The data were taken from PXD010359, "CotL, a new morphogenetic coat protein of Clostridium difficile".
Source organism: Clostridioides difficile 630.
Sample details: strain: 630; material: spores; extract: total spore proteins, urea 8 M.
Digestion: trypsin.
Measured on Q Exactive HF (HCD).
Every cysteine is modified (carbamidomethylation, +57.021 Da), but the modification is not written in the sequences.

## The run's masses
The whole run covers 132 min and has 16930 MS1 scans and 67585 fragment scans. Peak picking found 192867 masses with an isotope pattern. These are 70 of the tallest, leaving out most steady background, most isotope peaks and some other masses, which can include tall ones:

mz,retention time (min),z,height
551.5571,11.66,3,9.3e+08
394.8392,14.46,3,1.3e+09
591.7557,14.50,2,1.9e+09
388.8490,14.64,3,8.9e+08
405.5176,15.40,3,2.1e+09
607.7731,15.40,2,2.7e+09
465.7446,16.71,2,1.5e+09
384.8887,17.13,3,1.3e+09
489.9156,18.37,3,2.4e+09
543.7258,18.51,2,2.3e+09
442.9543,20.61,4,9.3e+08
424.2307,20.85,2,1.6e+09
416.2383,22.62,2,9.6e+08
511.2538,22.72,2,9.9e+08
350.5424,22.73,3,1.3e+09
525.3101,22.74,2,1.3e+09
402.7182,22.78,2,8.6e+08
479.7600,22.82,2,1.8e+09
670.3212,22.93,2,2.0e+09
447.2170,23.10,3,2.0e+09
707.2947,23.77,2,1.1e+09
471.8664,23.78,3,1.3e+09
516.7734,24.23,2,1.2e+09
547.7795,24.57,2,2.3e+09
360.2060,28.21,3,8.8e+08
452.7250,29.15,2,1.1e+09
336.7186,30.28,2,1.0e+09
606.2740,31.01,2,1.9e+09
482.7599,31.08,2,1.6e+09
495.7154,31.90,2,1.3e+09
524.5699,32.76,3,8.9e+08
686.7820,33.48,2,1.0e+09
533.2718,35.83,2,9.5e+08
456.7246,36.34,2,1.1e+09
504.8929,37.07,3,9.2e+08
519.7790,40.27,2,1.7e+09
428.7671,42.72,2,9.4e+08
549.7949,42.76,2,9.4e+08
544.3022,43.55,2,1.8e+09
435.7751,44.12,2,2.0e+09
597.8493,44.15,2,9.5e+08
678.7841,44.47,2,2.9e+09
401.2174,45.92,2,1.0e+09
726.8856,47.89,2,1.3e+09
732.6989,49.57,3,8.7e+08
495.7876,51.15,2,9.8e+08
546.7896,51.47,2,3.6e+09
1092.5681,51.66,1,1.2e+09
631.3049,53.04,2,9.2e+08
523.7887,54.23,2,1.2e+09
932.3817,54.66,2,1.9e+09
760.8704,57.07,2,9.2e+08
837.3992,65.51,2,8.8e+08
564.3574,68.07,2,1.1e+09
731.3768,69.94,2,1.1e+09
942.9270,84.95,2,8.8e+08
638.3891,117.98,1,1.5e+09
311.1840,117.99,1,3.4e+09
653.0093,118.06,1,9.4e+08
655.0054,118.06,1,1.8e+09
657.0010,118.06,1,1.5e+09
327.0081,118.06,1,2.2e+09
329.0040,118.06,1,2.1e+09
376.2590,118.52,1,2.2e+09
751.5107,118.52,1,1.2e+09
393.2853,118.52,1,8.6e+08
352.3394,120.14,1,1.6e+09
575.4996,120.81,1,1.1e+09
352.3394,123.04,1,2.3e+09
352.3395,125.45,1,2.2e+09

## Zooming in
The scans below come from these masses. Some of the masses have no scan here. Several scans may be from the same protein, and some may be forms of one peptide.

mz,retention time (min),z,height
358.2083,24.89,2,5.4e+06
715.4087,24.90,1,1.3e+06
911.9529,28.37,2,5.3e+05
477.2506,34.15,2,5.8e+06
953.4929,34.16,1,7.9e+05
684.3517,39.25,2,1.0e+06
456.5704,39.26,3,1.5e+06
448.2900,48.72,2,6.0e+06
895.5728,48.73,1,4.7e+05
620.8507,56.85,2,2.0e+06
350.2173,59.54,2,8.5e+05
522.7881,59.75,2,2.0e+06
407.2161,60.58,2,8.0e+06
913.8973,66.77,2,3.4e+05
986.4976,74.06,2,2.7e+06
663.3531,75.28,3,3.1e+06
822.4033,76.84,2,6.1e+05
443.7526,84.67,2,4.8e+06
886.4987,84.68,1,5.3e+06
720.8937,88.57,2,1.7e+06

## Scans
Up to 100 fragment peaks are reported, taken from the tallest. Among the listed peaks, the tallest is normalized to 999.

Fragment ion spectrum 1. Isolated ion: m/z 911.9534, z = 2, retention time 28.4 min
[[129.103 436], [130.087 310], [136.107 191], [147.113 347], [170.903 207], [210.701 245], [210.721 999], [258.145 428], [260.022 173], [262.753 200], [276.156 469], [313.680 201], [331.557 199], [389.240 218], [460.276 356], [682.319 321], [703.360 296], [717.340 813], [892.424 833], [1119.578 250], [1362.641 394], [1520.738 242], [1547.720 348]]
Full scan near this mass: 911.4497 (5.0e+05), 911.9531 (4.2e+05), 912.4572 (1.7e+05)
Likeliest peptide: FRKEESDNINEALEK via the M+1 peak
Confidence in the match: strong, 90%
Peak assignments:
- 147.11: y1 +K
- 276.16: y2 +E
- 389.24: y3 +L
- 460.28: y4 +A
- 703.36: y6 +NE
- 892.42: b7
- 1362.64: b11
- 717.34: b12++ +A
- 129.10: y1-H2O
- 130.09: y1-NH3
- 258.15: y2-H2O

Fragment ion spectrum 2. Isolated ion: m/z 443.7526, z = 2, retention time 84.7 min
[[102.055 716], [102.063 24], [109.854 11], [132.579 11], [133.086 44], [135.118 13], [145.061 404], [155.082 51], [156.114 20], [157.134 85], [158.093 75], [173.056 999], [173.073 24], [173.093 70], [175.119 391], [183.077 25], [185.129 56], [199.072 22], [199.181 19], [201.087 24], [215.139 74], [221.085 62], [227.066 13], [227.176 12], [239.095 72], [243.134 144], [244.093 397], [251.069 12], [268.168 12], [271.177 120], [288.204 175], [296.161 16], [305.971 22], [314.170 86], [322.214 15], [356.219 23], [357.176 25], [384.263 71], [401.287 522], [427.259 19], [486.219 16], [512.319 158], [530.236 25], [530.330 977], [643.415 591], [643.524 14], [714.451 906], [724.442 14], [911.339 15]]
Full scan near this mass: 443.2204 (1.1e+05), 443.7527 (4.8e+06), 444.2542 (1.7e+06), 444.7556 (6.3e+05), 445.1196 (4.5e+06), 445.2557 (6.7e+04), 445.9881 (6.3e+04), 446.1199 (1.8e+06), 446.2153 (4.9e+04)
Likeliest peptide: QDLEIIR
Confidence in the match: very strong, 98%
Peak assignments:
- 175.12: y1 +R
- 288.20: y2 +I
- 401.29: y3 +I
- 530.33: y4 +E
- 643.42: y5 +L
- 322.21: y5++
- 244.09: b2 +QD
- 357.18: b3 +L
- 486.22: b4 +E
- 158.09: y1-NH3
- 271.18: y2-NH3
- 384.26: y3-NH3
- 512.32: y4-H2O
- 227.07: b2-NH3
- 199.18: internal II-CO
- 215.14: internal LE-CO
- 227.18: internal II
- 243.13: internal LE
- 356.22: internal LEI
- 102.06: imm E

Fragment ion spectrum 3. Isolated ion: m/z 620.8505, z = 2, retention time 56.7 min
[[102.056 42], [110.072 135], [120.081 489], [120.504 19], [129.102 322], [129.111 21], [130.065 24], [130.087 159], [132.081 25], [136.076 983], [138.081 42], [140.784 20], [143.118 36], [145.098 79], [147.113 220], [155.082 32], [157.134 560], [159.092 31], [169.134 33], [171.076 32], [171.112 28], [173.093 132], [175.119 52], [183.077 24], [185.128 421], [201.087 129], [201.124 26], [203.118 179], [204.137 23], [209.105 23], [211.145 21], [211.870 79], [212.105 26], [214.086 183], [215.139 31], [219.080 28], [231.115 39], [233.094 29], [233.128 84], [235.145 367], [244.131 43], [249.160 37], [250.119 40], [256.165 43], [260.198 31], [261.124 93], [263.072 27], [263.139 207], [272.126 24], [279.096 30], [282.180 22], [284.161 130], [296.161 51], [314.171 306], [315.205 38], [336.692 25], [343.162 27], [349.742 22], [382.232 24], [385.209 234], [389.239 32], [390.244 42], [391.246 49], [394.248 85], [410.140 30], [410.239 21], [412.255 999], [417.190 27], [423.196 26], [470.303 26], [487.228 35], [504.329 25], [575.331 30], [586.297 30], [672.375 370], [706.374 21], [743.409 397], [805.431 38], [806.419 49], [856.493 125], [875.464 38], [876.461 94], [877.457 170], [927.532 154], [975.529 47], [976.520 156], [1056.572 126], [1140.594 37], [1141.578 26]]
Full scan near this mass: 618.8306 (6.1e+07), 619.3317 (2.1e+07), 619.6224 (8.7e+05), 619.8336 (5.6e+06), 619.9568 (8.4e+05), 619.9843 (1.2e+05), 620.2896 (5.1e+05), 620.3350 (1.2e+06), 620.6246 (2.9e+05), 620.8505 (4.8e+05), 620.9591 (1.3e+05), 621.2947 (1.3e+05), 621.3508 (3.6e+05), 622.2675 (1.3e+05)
Likeliest peptide: ALEAIAPYPPAK
Confidence in the match: very strong, 99%
Peak assignments:
- 147.11: y1 +K
- 315.21: y3 +PA
- 412.26: y4 +P
- 672.38: y6 +PY
- 336.69: y6++
- 743.41: y7 +A
- 856.49: y8 +I
- 927.53: y9 +A
- 1056.57: y10 +E
- 185.13: b2 +AL
- 314.17: b3 +E
- 385.21: b4 +A
- 129.10: y1-H2O
- 130.09: y1-NH3
- 201.12: y2-NH3
- 394.25: y4-H2O
- 296.16: b3-H2O
- 157.13: a2
- 173.09: internal EA-CO
- 183.08: internal EA-H2O
- 201.09: internal EA
- 233.13: internal PY-CO
- 256.17: internal AIA
- 261.12: internal PY
- 282.18: internal IAP
- 102.06: imm E
- 136.08: imm Y

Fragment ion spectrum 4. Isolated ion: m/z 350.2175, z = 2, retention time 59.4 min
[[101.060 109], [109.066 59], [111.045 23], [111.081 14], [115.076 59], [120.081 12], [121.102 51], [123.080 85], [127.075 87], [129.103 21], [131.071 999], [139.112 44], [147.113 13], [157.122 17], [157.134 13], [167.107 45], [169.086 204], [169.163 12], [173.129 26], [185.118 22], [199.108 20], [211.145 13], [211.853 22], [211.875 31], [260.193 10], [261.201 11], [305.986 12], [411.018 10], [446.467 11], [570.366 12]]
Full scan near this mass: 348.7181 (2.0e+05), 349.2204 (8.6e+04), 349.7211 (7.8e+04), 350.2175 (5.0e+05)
Likeliest peptide: no reliable match

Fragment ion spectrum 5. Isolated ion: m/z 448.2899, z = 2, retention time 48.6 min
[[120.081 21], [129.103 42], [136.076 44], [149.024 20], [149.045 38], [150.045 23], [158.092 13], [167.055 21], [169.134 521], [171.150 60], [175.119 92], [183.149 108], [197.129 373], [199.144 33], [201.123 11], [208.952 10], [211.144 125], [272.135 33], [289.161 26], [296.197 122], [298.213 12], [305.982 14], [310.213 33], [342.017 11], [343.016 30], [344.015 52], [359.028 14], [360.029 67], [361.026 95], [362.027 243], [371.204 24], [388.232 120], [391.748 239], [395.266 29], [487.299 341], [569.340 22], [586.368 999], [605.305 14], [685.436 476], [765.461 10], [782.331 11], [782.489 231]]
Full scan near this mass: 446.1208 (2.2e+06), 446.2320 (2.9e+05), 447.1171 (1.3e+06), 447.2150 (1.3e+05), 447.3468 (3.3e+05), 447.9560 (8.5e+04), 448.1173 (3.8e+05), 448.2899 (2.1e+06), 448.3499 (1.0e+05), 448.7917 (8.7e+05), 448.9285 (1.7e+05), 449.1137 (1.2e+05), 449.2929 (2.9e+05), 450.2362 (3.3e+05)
Likeliest peptide: IPVVVVNR
Confidence in the match: very strong, 99%
Peak assignments:
- 175.12: y1 +R
- 289.16: y2 +N
- 388.23: y3 +V
- 487.30: y4 +V
- 586.37: y5 +V
- 685.44: y6 +V
- 782.49: y7 +P
- 391.75: y7++
- 211.14: b2 +IP
- 310.21: b3 +V
- 158.09: y1-NH3
- 272.14: y2-NH3
- 371.20: y3-NH3
- 569.34: y5-NH3
- 765.46: y7-NH3
- 183.15: a2
- 169.13: internal PV-CO
- 171.15: internal VV-CO
- 197.13: internal PV
- 199.14: internal VV
- 296.20: internal PVV
- 298.21: internal VVV
- 395.27: internal PVVV

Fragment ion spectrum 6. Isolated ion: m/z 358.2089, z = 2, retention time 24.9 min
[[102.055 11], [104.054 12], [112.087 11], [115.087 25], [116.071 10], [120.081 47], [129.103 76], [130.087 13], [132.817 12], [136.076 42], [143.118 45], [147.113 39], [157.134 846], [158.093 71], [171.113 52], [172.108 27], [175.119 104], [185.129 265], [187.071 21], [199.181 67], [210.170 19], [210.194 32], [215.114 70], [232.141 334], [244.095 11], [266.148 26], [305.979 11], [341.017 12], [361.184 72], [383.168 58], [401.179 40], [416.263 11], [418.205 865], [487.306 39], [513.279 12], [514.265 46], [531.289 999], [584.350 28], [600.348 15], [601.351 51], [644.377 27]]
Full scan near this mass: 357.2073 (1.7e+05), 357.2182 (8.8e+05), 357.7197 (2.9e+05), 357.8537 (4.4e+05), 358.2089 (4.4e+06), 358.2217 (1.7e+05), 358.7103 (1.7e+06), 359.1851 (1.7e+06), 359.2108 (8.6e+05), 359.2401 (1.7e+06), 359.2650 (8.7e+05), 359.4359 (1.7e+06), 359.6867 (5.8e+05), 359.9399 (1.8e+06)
Likeliest peptide: ALIGEGR
Confidence in the match: very strong, 99%
Peak assignments:
- 175.12: y1 +R
- 232.14: y2 +G
- 361.18: y3 +E
- 418.21: y4 +G
- 531.29: y5 +I
- 266.15: y5++
- 644.38: y6 +L
- 185.13: b2 +AL
- 158.09: y1-NH3
- 215.11: y2-NH3
- 401.18: y4-NH3
- 513.28: y5-H2O
- 514.27: y5-NH3
- 157.13: a2
- 143.12: internal IG-CO
- 171.11: internal IG
- 187.07: internal GE
- 244.10: internal GEG
- 102.06: imm E
- 112.09: imm R-NH3

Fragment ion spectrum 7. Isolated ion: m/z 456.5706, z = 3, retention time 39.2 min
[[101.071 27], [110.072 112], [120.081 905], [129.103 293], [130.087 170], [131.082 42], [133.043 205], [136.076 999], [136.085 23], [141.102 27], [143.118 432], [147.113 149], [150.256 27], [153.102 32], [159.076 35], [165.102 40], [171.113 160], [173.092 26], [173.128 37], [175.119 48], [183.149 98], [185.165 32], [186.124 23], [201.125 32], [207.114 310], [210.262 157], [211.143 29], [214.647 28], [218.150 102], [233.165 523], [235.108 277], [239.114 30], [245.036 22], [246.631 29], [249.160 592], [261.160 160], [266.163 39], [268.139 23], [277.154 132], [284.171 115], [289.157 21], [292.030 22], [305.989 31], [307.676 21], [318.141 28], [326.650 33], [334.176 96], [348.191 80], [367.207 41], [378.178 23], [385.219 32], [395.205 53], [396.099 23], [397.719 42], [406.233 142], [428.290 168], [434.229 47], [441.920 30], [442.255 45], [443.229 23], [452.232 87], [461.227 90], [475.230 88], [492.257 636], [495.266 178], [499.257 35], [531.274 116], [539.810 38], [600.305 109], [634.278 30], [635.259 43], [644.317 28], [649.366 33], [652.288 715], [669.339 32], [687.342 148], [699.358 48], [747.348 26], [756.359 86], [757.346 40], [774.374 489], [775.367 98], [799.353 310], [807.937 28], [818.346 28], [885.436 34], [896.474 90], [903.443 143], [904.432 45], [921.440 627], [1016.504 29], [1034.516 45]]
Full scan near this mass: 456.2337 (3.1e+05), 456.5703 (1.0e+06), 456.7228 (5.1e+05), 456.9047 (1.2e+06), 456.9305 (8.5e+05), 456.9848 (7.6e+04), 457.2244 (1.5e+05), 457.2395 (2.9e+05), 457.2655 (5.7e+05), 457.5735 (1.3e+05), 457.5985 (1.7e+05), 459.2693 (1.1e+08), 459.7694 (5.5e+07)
Likeliest peptide: VAYIFSSTNTHK
Confidence in the match: very strong, 99%
Peak assignments:
- 147.11: y1 +K
- 284.17: y2 +H
- 385.22: y3 +T
- 499.26: y4 +N
- 600.31: y5 +T
- 687.34: y6 +S
- 774.37: y7 +S
- 921.44: y8 +F
- 461.23: y8++
- 1034.52: y9 +I
- 171.11: b2 +VA
- 334.18: b3 +Y
- 129.10: y1-H2O
- 130.09: y1-NH3
- 266.16: y2-H2O
- 367.21: y3-H2O
- 756.36: y7-H2O
- 757.35: y7-NH3
- 1016.50: y9-H2O
- 153.10: b2-H2O
- 143.12: a2
- 207.11: internal AY-CO
- 233.17: internal IF-CO
- 235.11: internal AY
- 239.11: internal TH
- 249.16: internal YI-CO
- 261.16: internal IF
- 277.15: internal YI
- 348.19: internal AYI
- 110.07: imm H
- 120.08: imm F
- 136.08: imm Y

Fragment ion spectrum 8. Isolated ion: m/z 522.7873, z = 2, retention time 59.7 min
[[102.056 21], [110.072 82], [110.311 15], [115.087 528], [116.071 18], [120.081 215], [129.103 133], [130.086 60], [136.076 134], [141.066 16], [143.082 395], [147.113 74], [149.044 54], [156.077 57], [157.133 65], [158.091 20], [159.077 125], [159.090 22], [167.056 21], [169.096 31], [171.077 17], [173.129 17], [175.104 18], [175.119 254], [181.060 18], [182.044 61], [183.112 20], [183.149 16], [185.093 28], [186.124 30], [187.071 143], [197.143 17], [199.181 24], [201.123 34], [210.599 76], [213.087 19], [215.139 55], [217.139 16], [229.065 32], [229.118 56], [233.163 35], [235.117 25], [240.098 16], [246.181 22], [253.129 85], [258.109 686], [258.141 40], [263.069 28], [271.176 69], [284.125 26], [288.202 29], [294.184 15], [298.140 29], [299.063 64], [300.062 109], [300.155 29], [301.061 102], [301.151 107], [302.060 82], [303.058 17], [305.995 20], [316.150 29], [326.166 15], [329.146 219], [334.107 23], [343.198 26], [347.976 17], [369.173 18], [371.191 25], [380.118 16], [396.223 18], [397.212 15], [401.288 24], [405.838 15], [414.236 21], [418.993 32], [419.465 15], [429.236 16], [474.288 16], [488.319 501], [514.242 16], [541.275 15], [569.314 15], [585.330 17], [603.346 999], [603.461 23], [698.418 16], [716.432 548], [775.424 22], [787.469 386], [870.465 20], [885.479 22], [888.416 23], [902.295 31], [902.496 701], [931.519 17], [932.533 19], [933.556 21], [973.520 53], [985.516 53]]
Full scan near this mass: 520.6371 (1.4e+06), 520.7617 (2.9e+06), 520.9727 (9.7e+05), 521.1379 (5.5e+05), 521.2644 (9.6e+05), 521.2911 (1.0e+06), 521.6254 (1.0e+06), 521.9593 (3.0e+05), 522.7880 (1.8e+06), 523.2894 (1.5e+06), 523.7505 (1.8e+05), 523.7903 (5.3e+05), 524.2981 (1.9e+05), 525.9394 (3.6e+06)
Likeliest peptide: AADAIDSIIR
Confidence in the match: very strong, 99%
Peak assignments:
- 175.12: y1 +R
- 288.20: y2 +I
- 401.29: y3 +I
- 488.32: y4 +S
- 603.35: y5 +D
- 716.43: y6 +I
- 787.47: y7 +A
- 902.50: y8 +D
- 143.08: b2 +AA
- 258.11: b3 +D
- 329.15: b4 +A
- 870.47: b9
- 158.09: y1-NH3
- 271.18: y2-NH3
- 698.42: y6-H2O
- 240.10: b3-H2O
- 115.09: a2
- 301.15: a4
- 159.08: internal AD-CO
- 173.13: internal SI-CO
- 183.11: internal SI-H2O
- 187.07: internal AD
- 201.12: internal SI
- 229.12: internal ID
- 298.14: internal IDS-H2O
- 300.16: internal DAI
- 316.15: internal IDS
- 371.19: internal ADAI
- 429.24: internal IDSI

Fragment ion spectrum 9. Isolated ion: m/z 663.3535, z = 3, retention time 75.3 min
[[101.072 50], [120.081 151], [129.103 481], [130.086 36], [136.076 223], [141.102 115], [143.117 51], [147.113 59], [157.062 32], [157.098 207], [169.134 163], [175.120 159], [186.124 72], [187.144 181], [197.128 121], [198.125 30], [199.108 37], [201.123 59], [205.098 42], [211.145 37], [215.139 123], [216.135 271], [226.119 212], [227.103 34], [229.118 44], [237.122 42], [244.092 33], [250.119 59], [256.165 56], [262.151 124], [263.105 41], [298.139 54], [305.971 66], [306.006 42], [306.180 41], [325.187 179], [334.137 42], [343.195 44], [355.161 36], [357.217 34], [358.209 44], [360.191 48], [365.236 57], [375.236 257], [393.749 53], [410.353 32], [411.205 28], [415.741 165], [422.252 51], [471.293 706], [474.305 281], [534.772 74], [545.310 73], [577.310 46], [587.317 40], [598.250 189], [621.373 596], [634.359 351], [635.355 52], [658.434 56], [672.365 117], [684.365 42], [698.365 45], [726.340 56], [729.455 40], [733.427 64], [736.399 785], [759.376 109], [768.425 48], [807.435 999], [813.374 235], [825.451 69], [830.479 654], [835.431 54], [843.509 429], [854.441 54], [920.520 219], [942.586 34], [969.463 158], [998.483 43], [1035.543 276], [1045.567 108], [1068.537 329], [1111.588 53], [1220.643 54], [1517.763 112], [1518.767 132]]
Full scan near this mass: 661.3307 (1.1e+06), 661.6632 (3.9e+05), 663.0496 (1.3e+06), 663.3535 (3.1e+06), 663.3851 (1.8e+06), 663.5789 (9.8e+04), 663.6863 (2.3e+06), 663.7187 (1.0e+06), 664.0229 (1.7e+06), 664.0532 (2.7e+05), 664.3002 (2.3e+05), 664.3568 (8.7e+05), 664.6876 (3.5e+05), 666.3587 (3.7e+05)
Likeliest peptide: VGVSKPEAGQDLADFVLSR
Confidence in the match: very strong, 99%
Peak assignments:
- 175.12: y1 +R
- 262.15: y2 +S
- 375.24: y3 +L
- 474.31: y4 +V
- 621.37: y5 +F
- 736.40: y6 +D
- 807.44: y7 +A
- 920.52: y8 +L
- 1035.54: y9 +D
- 1220.64: y11 +GQ
- 1517.76: y14 +PEA
- 759.38: y14++
- 157.10: b2 +VG
- 256.17: b3 +V
- 343.20: b4 +S
- 471.29: b5 +K
- 768.43: b8 +PEA
- 825.45: b9 +G
- 1068.54: b11 +QD
- 534.77: b11++
- 358.21: y3-NH3
- 360.19: y6-NH3++
- 325.19: b4-H2O
- 129.10: a2
- 198.13: internal SK-H2O
- 199.11: internal PE-CO
- 201.12: internal LS
- 216.14: internal SK
- 227.10: internal PE
- 229.12: internal DL
- 244.09: internal QD
- 263.11: internal DF
- 298.14: internal PEA
- 334.14: internal ADF
- 355.16: internal PEAG
- 598.25: internal PEAGQD
- 101.07: imm Q
- 120.08: imm F
- 1518.77: y14 isotope

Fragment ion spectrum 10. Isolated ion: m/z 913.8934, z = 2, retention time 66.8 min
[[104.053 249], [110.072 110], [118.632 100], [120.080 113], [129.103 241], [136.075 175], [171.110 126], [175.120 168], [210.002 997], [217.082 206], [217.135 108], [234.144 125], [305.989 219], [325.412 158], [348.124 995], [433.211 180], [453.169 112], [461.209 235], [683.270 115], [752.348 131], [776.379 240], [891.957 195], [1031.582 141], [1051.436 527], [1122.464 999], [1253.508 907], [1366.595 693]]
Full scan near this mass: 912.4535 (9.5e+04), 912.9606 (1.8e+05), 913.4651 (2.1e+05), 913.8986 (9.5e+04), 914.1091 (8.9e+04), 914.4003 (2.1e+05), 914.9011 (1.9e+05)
Likeliest peptide: TDMIIMACDQCAIER
Confidence in the match: strong, 90%
Peak assignments:
- 175.12: y1 +R
- 1122.46: y9
- 1253.51: y10 +M
- 1366.60: y11 +I
- 217.08: b2 +TD
- 348.12: b3 +M
- 461.21: b4 +I
- 776.38: b7 +IMA
- 1051.44: b9 +CD
- 433.21: a4
- 104.05: imm M

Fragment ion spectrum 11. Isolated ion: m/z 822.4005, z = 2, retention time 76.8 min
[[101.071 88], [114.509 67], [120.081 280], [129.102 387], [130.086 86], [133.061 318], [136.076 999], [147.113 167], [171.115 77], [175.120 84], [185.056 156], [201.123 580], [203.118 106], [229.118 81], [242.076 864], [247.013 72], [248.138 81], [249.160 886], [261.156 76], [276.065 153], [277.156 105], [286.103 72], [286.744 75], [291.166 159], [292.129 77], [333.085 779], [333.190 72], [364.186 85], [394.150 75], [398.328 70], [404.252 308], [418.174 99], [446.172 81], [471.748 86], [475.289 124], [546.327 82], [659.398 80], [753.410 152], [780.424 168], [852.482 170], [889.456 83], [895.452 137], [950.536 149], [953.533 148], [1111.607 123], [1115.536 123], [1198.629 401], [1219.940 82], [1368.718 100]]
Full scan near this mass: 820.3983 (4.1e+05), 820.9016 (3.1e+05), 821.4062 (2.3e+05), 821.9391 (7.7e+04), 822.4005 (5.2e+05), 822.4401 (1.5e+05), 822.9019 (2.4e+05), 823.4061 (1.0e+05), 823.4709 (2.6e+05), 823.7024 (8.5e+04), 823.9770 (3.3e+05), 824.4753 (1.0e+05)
Likeliest peptide: DCGLSSATVSYVLSGK
Confidence in the match: very strong, 99%
Peak assignments:
- 147.11: y1 +K
- 291.17: y3 +SG
- 404.25: y4 +L
- 753.41: y7 +SYV
- 852.48: y8 +V
- 953.53: y9 +T
- 1111.61: y11 +SA
- 1198.63: y12 +S
- 1368.72: y14 +GL
- 276.07: b2 +DC
- 333.09: b3 +G
- 446.17: b4 +L
- 129.10: y1-H2O
- 130.09: y1-NH3
- 418.17: a4
- 136.08: imm Y

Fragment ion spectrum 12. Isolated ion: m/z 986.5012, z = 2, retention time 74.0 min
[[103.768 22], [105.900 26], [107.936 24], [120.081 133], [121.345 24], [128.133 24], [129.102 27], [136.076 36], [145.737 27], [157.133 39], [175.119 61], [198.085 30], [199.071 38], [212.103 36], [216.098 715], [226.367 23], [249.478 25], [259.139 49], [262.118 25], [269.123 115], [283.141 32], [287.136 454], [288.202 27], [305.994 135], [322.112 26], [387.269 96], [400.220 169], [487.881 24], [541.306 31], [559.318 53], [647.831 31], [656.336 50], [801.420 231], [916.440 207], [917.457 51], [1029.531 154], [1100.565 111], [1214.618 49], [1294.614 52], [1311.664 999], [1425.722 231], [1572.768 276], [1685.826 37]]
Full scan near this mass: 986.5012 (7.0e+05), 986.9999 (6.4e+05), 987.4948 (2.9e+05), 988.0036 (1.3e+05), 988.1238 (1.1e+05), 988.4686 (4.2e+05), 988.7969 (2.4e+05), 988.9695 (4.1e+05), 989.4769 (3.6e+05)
Likeliest peptide: NTAIFNPNAIDNQGDVLR
Confidence in the match: very strong, 99%
Peak assignments:
- 175.12: y1 +R
- 288.20: y2 +L
- 387.27: y3 +V
- 559.32: y5 +GD
- 801.42: y7 +NQ
- 916.44: y8 +D
- 1029.53: y9 +I
- 1100.57: y10 +A
- 1214.62: y11 +N
- 1311.66: y12 +P
- 656.34: y12++
- 1425.72: y13 +N
- 1572.77: y14 +F
- 216.10: b2 +NT
- 287.14: b3 +A
- 400.22: b4 +I
- 541.31: y5-H2O
- 647.83: y12-NH3++
- 198.09: b2-H2O
- 199.07: b2-NH3
- 269.12: b3-H2O
- 259.14: a3
- 212.10: internal NP
- 262.12: internal FN
- 283.14: internal PNA
- 120.08: imm F

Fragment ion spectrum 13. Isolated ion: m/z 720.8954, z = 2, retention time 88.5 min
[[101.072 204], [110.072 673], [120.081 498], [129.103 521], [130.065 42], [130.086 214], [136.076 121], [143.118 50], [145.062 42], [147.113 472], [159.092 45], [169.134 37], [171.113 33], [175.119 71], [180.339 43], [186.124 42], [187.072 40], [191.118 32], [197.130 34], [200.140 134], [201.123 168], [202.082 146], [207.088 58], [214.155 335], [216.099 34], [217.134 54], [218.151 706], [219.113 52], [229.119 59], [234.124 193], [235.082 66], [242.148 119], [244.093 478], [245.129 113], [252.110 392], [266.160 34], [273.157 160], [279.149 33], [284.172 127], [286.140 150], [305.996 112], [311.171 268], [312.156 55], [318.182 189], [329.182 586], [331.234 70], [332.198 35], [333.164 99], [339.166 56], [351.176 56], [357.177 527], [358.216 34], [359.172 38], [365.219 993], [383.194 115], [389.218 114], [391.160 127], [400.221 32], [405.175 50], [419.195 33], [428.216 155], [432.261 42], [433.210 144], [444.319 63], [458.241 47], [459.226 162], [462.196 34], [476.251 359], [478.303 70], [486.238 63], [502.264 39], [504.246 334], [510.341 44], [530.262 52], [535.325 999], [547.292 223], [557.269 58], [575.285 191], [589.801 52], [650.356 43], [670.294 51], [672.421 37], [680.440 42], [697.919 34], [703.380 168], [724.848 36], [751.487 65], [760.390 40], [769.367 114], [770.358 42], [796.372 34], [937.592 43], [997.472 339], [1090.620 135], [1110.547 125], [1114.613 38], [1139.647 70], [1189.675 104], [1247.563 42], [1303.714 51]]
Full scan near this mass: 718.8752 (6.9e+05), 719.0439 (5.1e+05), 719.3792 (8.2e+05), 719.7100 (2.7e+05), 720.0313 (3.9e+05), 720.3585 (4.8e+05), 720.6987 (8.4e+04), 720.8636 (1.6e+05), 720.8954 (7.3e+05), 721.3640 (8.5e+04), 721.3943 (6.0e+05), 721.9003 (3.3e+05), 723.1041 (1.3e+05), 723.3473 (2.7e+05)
Likeliest peptide: HNVGFDVIDILAK
Confidence in the match: very strong, 99%
Peak assignments:
- 147.11: y1 +K
- 218.15: y2 +A
- 331.23: y3 +L
- 444.32: y4 +I
- 672.42: y6 +ID
- 1090.62: y10
- 1189.68: y11 +V
- 1303.71: y12 +N
- 252.11: b2 +HN
- 351.18: b3 +V
- 670.29: b6 +GFD
- 769.37: b7 +V
- 997.47: b9 +ID
- 1110.55: b10 +I
- 129.10: y1-H2O
- 130.09: y1-NH3
- 200.14: y2-H2O
- 201.12: y2-NH3
- 235.08: b2-NH3
- 333.16: b3-H2O
- 433.21: b8-NH3++
- 419.20: internal VGFD
- 110.07: imm H
- 120.08: imm F

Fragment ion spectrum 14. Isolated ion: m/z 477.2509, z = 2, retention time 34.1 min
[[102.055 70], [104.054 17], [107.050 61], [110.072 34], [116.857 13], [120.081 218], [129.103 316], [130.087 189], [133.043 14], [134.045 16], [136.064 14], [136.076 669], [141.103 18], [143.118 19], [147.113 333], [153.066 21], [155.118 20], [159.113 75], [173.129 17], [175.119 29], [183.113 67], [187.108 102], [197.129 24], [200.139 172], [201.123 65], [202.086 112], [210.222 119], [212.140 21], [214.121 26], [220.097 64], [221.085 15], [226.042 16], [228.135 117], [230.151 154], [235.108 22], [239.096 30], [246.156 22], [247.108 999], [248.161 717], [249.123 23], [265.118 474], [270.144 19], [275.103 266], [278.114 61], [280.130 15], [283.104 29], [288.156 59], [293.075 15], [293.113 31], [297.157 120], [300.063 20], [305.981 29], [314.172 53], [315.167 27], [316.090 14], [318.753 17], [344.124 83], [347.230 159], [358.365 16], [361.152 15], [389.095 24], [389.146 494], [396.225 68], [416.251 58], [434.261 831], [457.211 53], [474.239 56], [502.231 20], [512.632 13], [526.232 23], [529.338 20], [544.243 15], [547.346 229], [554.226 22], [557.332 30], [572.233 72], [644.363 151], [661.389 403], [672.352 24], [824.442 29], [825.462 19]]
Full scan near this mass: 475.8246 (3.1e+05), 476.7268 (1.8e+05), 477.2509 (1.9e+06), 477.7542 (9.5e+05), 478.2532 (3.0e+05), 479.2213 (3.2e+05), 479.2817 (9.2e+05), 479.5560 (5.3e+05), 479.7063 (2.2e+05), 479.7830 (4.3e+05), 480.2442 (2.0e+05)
Likeliest peptide: EYNISVTK
Confidence in the match: very strong, 99%
Peak assignments:
- 147.11: y1 +K
- 248.16: y2 +T
- 347.23: y3 +V
- 434.26: y4 +S
- 547.35: y5 +I
- 661.39: y6 +N
- 293.11: b2 +EY
- 129.10: y1-H2O
- 130.09: y1-NH3
- 230.15: y2-H2O
- 416.25: y4-H2O
- 529.34: y5-H2O
- 644.36: y6-NH3
- 275.10: b2-H2O
- 389.15: b3-H2O
- 502.23: b4-H2O
- 102.06: a1
- 265.12: a2
- 159.11: internal SV-CO
- 173.13: internal IS-CO
- 183.11: internal IS-H2O
- 187.11: internal SV
- 200.14: internal NI-CO
- 201.12: internal IS
- 228.14: internal NI
- 270.14: internal SVT-H2O
- 278.11: internal YN
- 288.16: internal SVT
- 297.16: internal NIS-H2O
- 315.17: internal NIS
- 136.08: imm Y

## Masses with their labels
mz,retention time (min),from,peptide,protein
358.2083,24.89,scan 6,ALIGEGR,pth
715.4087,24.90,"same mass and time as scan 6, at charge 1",ALIGEGR,pth
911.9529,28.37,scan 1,FRKEESDNINEALEK via the M+1 peak,pth
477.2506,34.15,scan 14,EYNISVTK,pth
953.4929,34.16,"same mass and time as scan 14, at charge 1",EYNISVTK,pth
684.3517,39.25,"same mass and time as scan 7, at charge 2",VAYIFSSTNTHK,Uncharacterized protein (Q185P2)
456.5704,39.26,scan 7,VAYIFSSTNTHK,Uncharacterized protein (Q185P2)
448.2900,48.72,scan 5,IPVVVVNR,"Transcriptional regulator, LacI family (Q189Z4)"
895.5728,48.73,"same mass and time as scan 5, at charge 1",IPVVVVNR,"Transcriptional regulator, LacI family (Q189Z4)"
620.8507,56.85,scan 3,ALEAIAPYPPAK,"Proline iminopeptidase (PIP), S33 family (Q187V8)"
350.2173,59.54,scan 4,not assigned,-
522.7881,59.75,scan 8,AADAIDSIIR,pth
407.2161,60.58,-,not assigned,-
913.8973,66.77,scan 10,TDMIIMACDQCAIER,Uncharacterized protein (Q185P2)
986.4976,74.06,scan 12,NTAIFNPNAIDNQGDVLR,"Proline iminopeptidase (PIP), S33 family (Q187V8)"
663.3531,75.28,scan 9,VGVSKPEAGQDLADFVLSR,pth
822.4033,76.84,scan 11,DCGLSSATVSYVLSGK,"Transcriptional regulator, LacI family (Q189Z4)"
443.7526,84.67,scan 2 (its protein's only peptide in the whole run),QDLEIIR,Uncharacterized protein (A0AAN5VKF4) (rests on one peptide)
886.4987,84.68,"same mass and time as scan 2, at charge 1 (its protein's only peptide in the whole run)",QDLEIIR,Uncharacterized protein (A0AAN5VKF4) (rests on one peptide)
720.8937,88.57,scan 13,HNVGFDVIDILAK,pth

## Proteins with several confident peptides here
- Scans 1, 6, 8, 9, 13 and 14: 6 peptides of Peptidyl-tRNA hydrolase (pth, Q181A2). These scans cover residues 19-39, 44-50 and 131-174 of its 186 residues.
- Scans 3 and 12: 2 peptides of Proline iminopeptidase (PIP), S33 family (CD630_19970, Q187V8). These scans cover residues 185-196 and 242-259 of its 340 residues.
- Scans 5 and 11: 2 peptides of Transcriptional regulator, LacI family (CD630_07960, Q189Z4). These scans cover residues 10-25 and 139-146 of its 334 residues.
- Scans 7 and 10: 2 peptides of Uncharacterized protein (CD630_23690, Q185P2). These scans cover residues 3-14 and 63-77 of its 110 residues.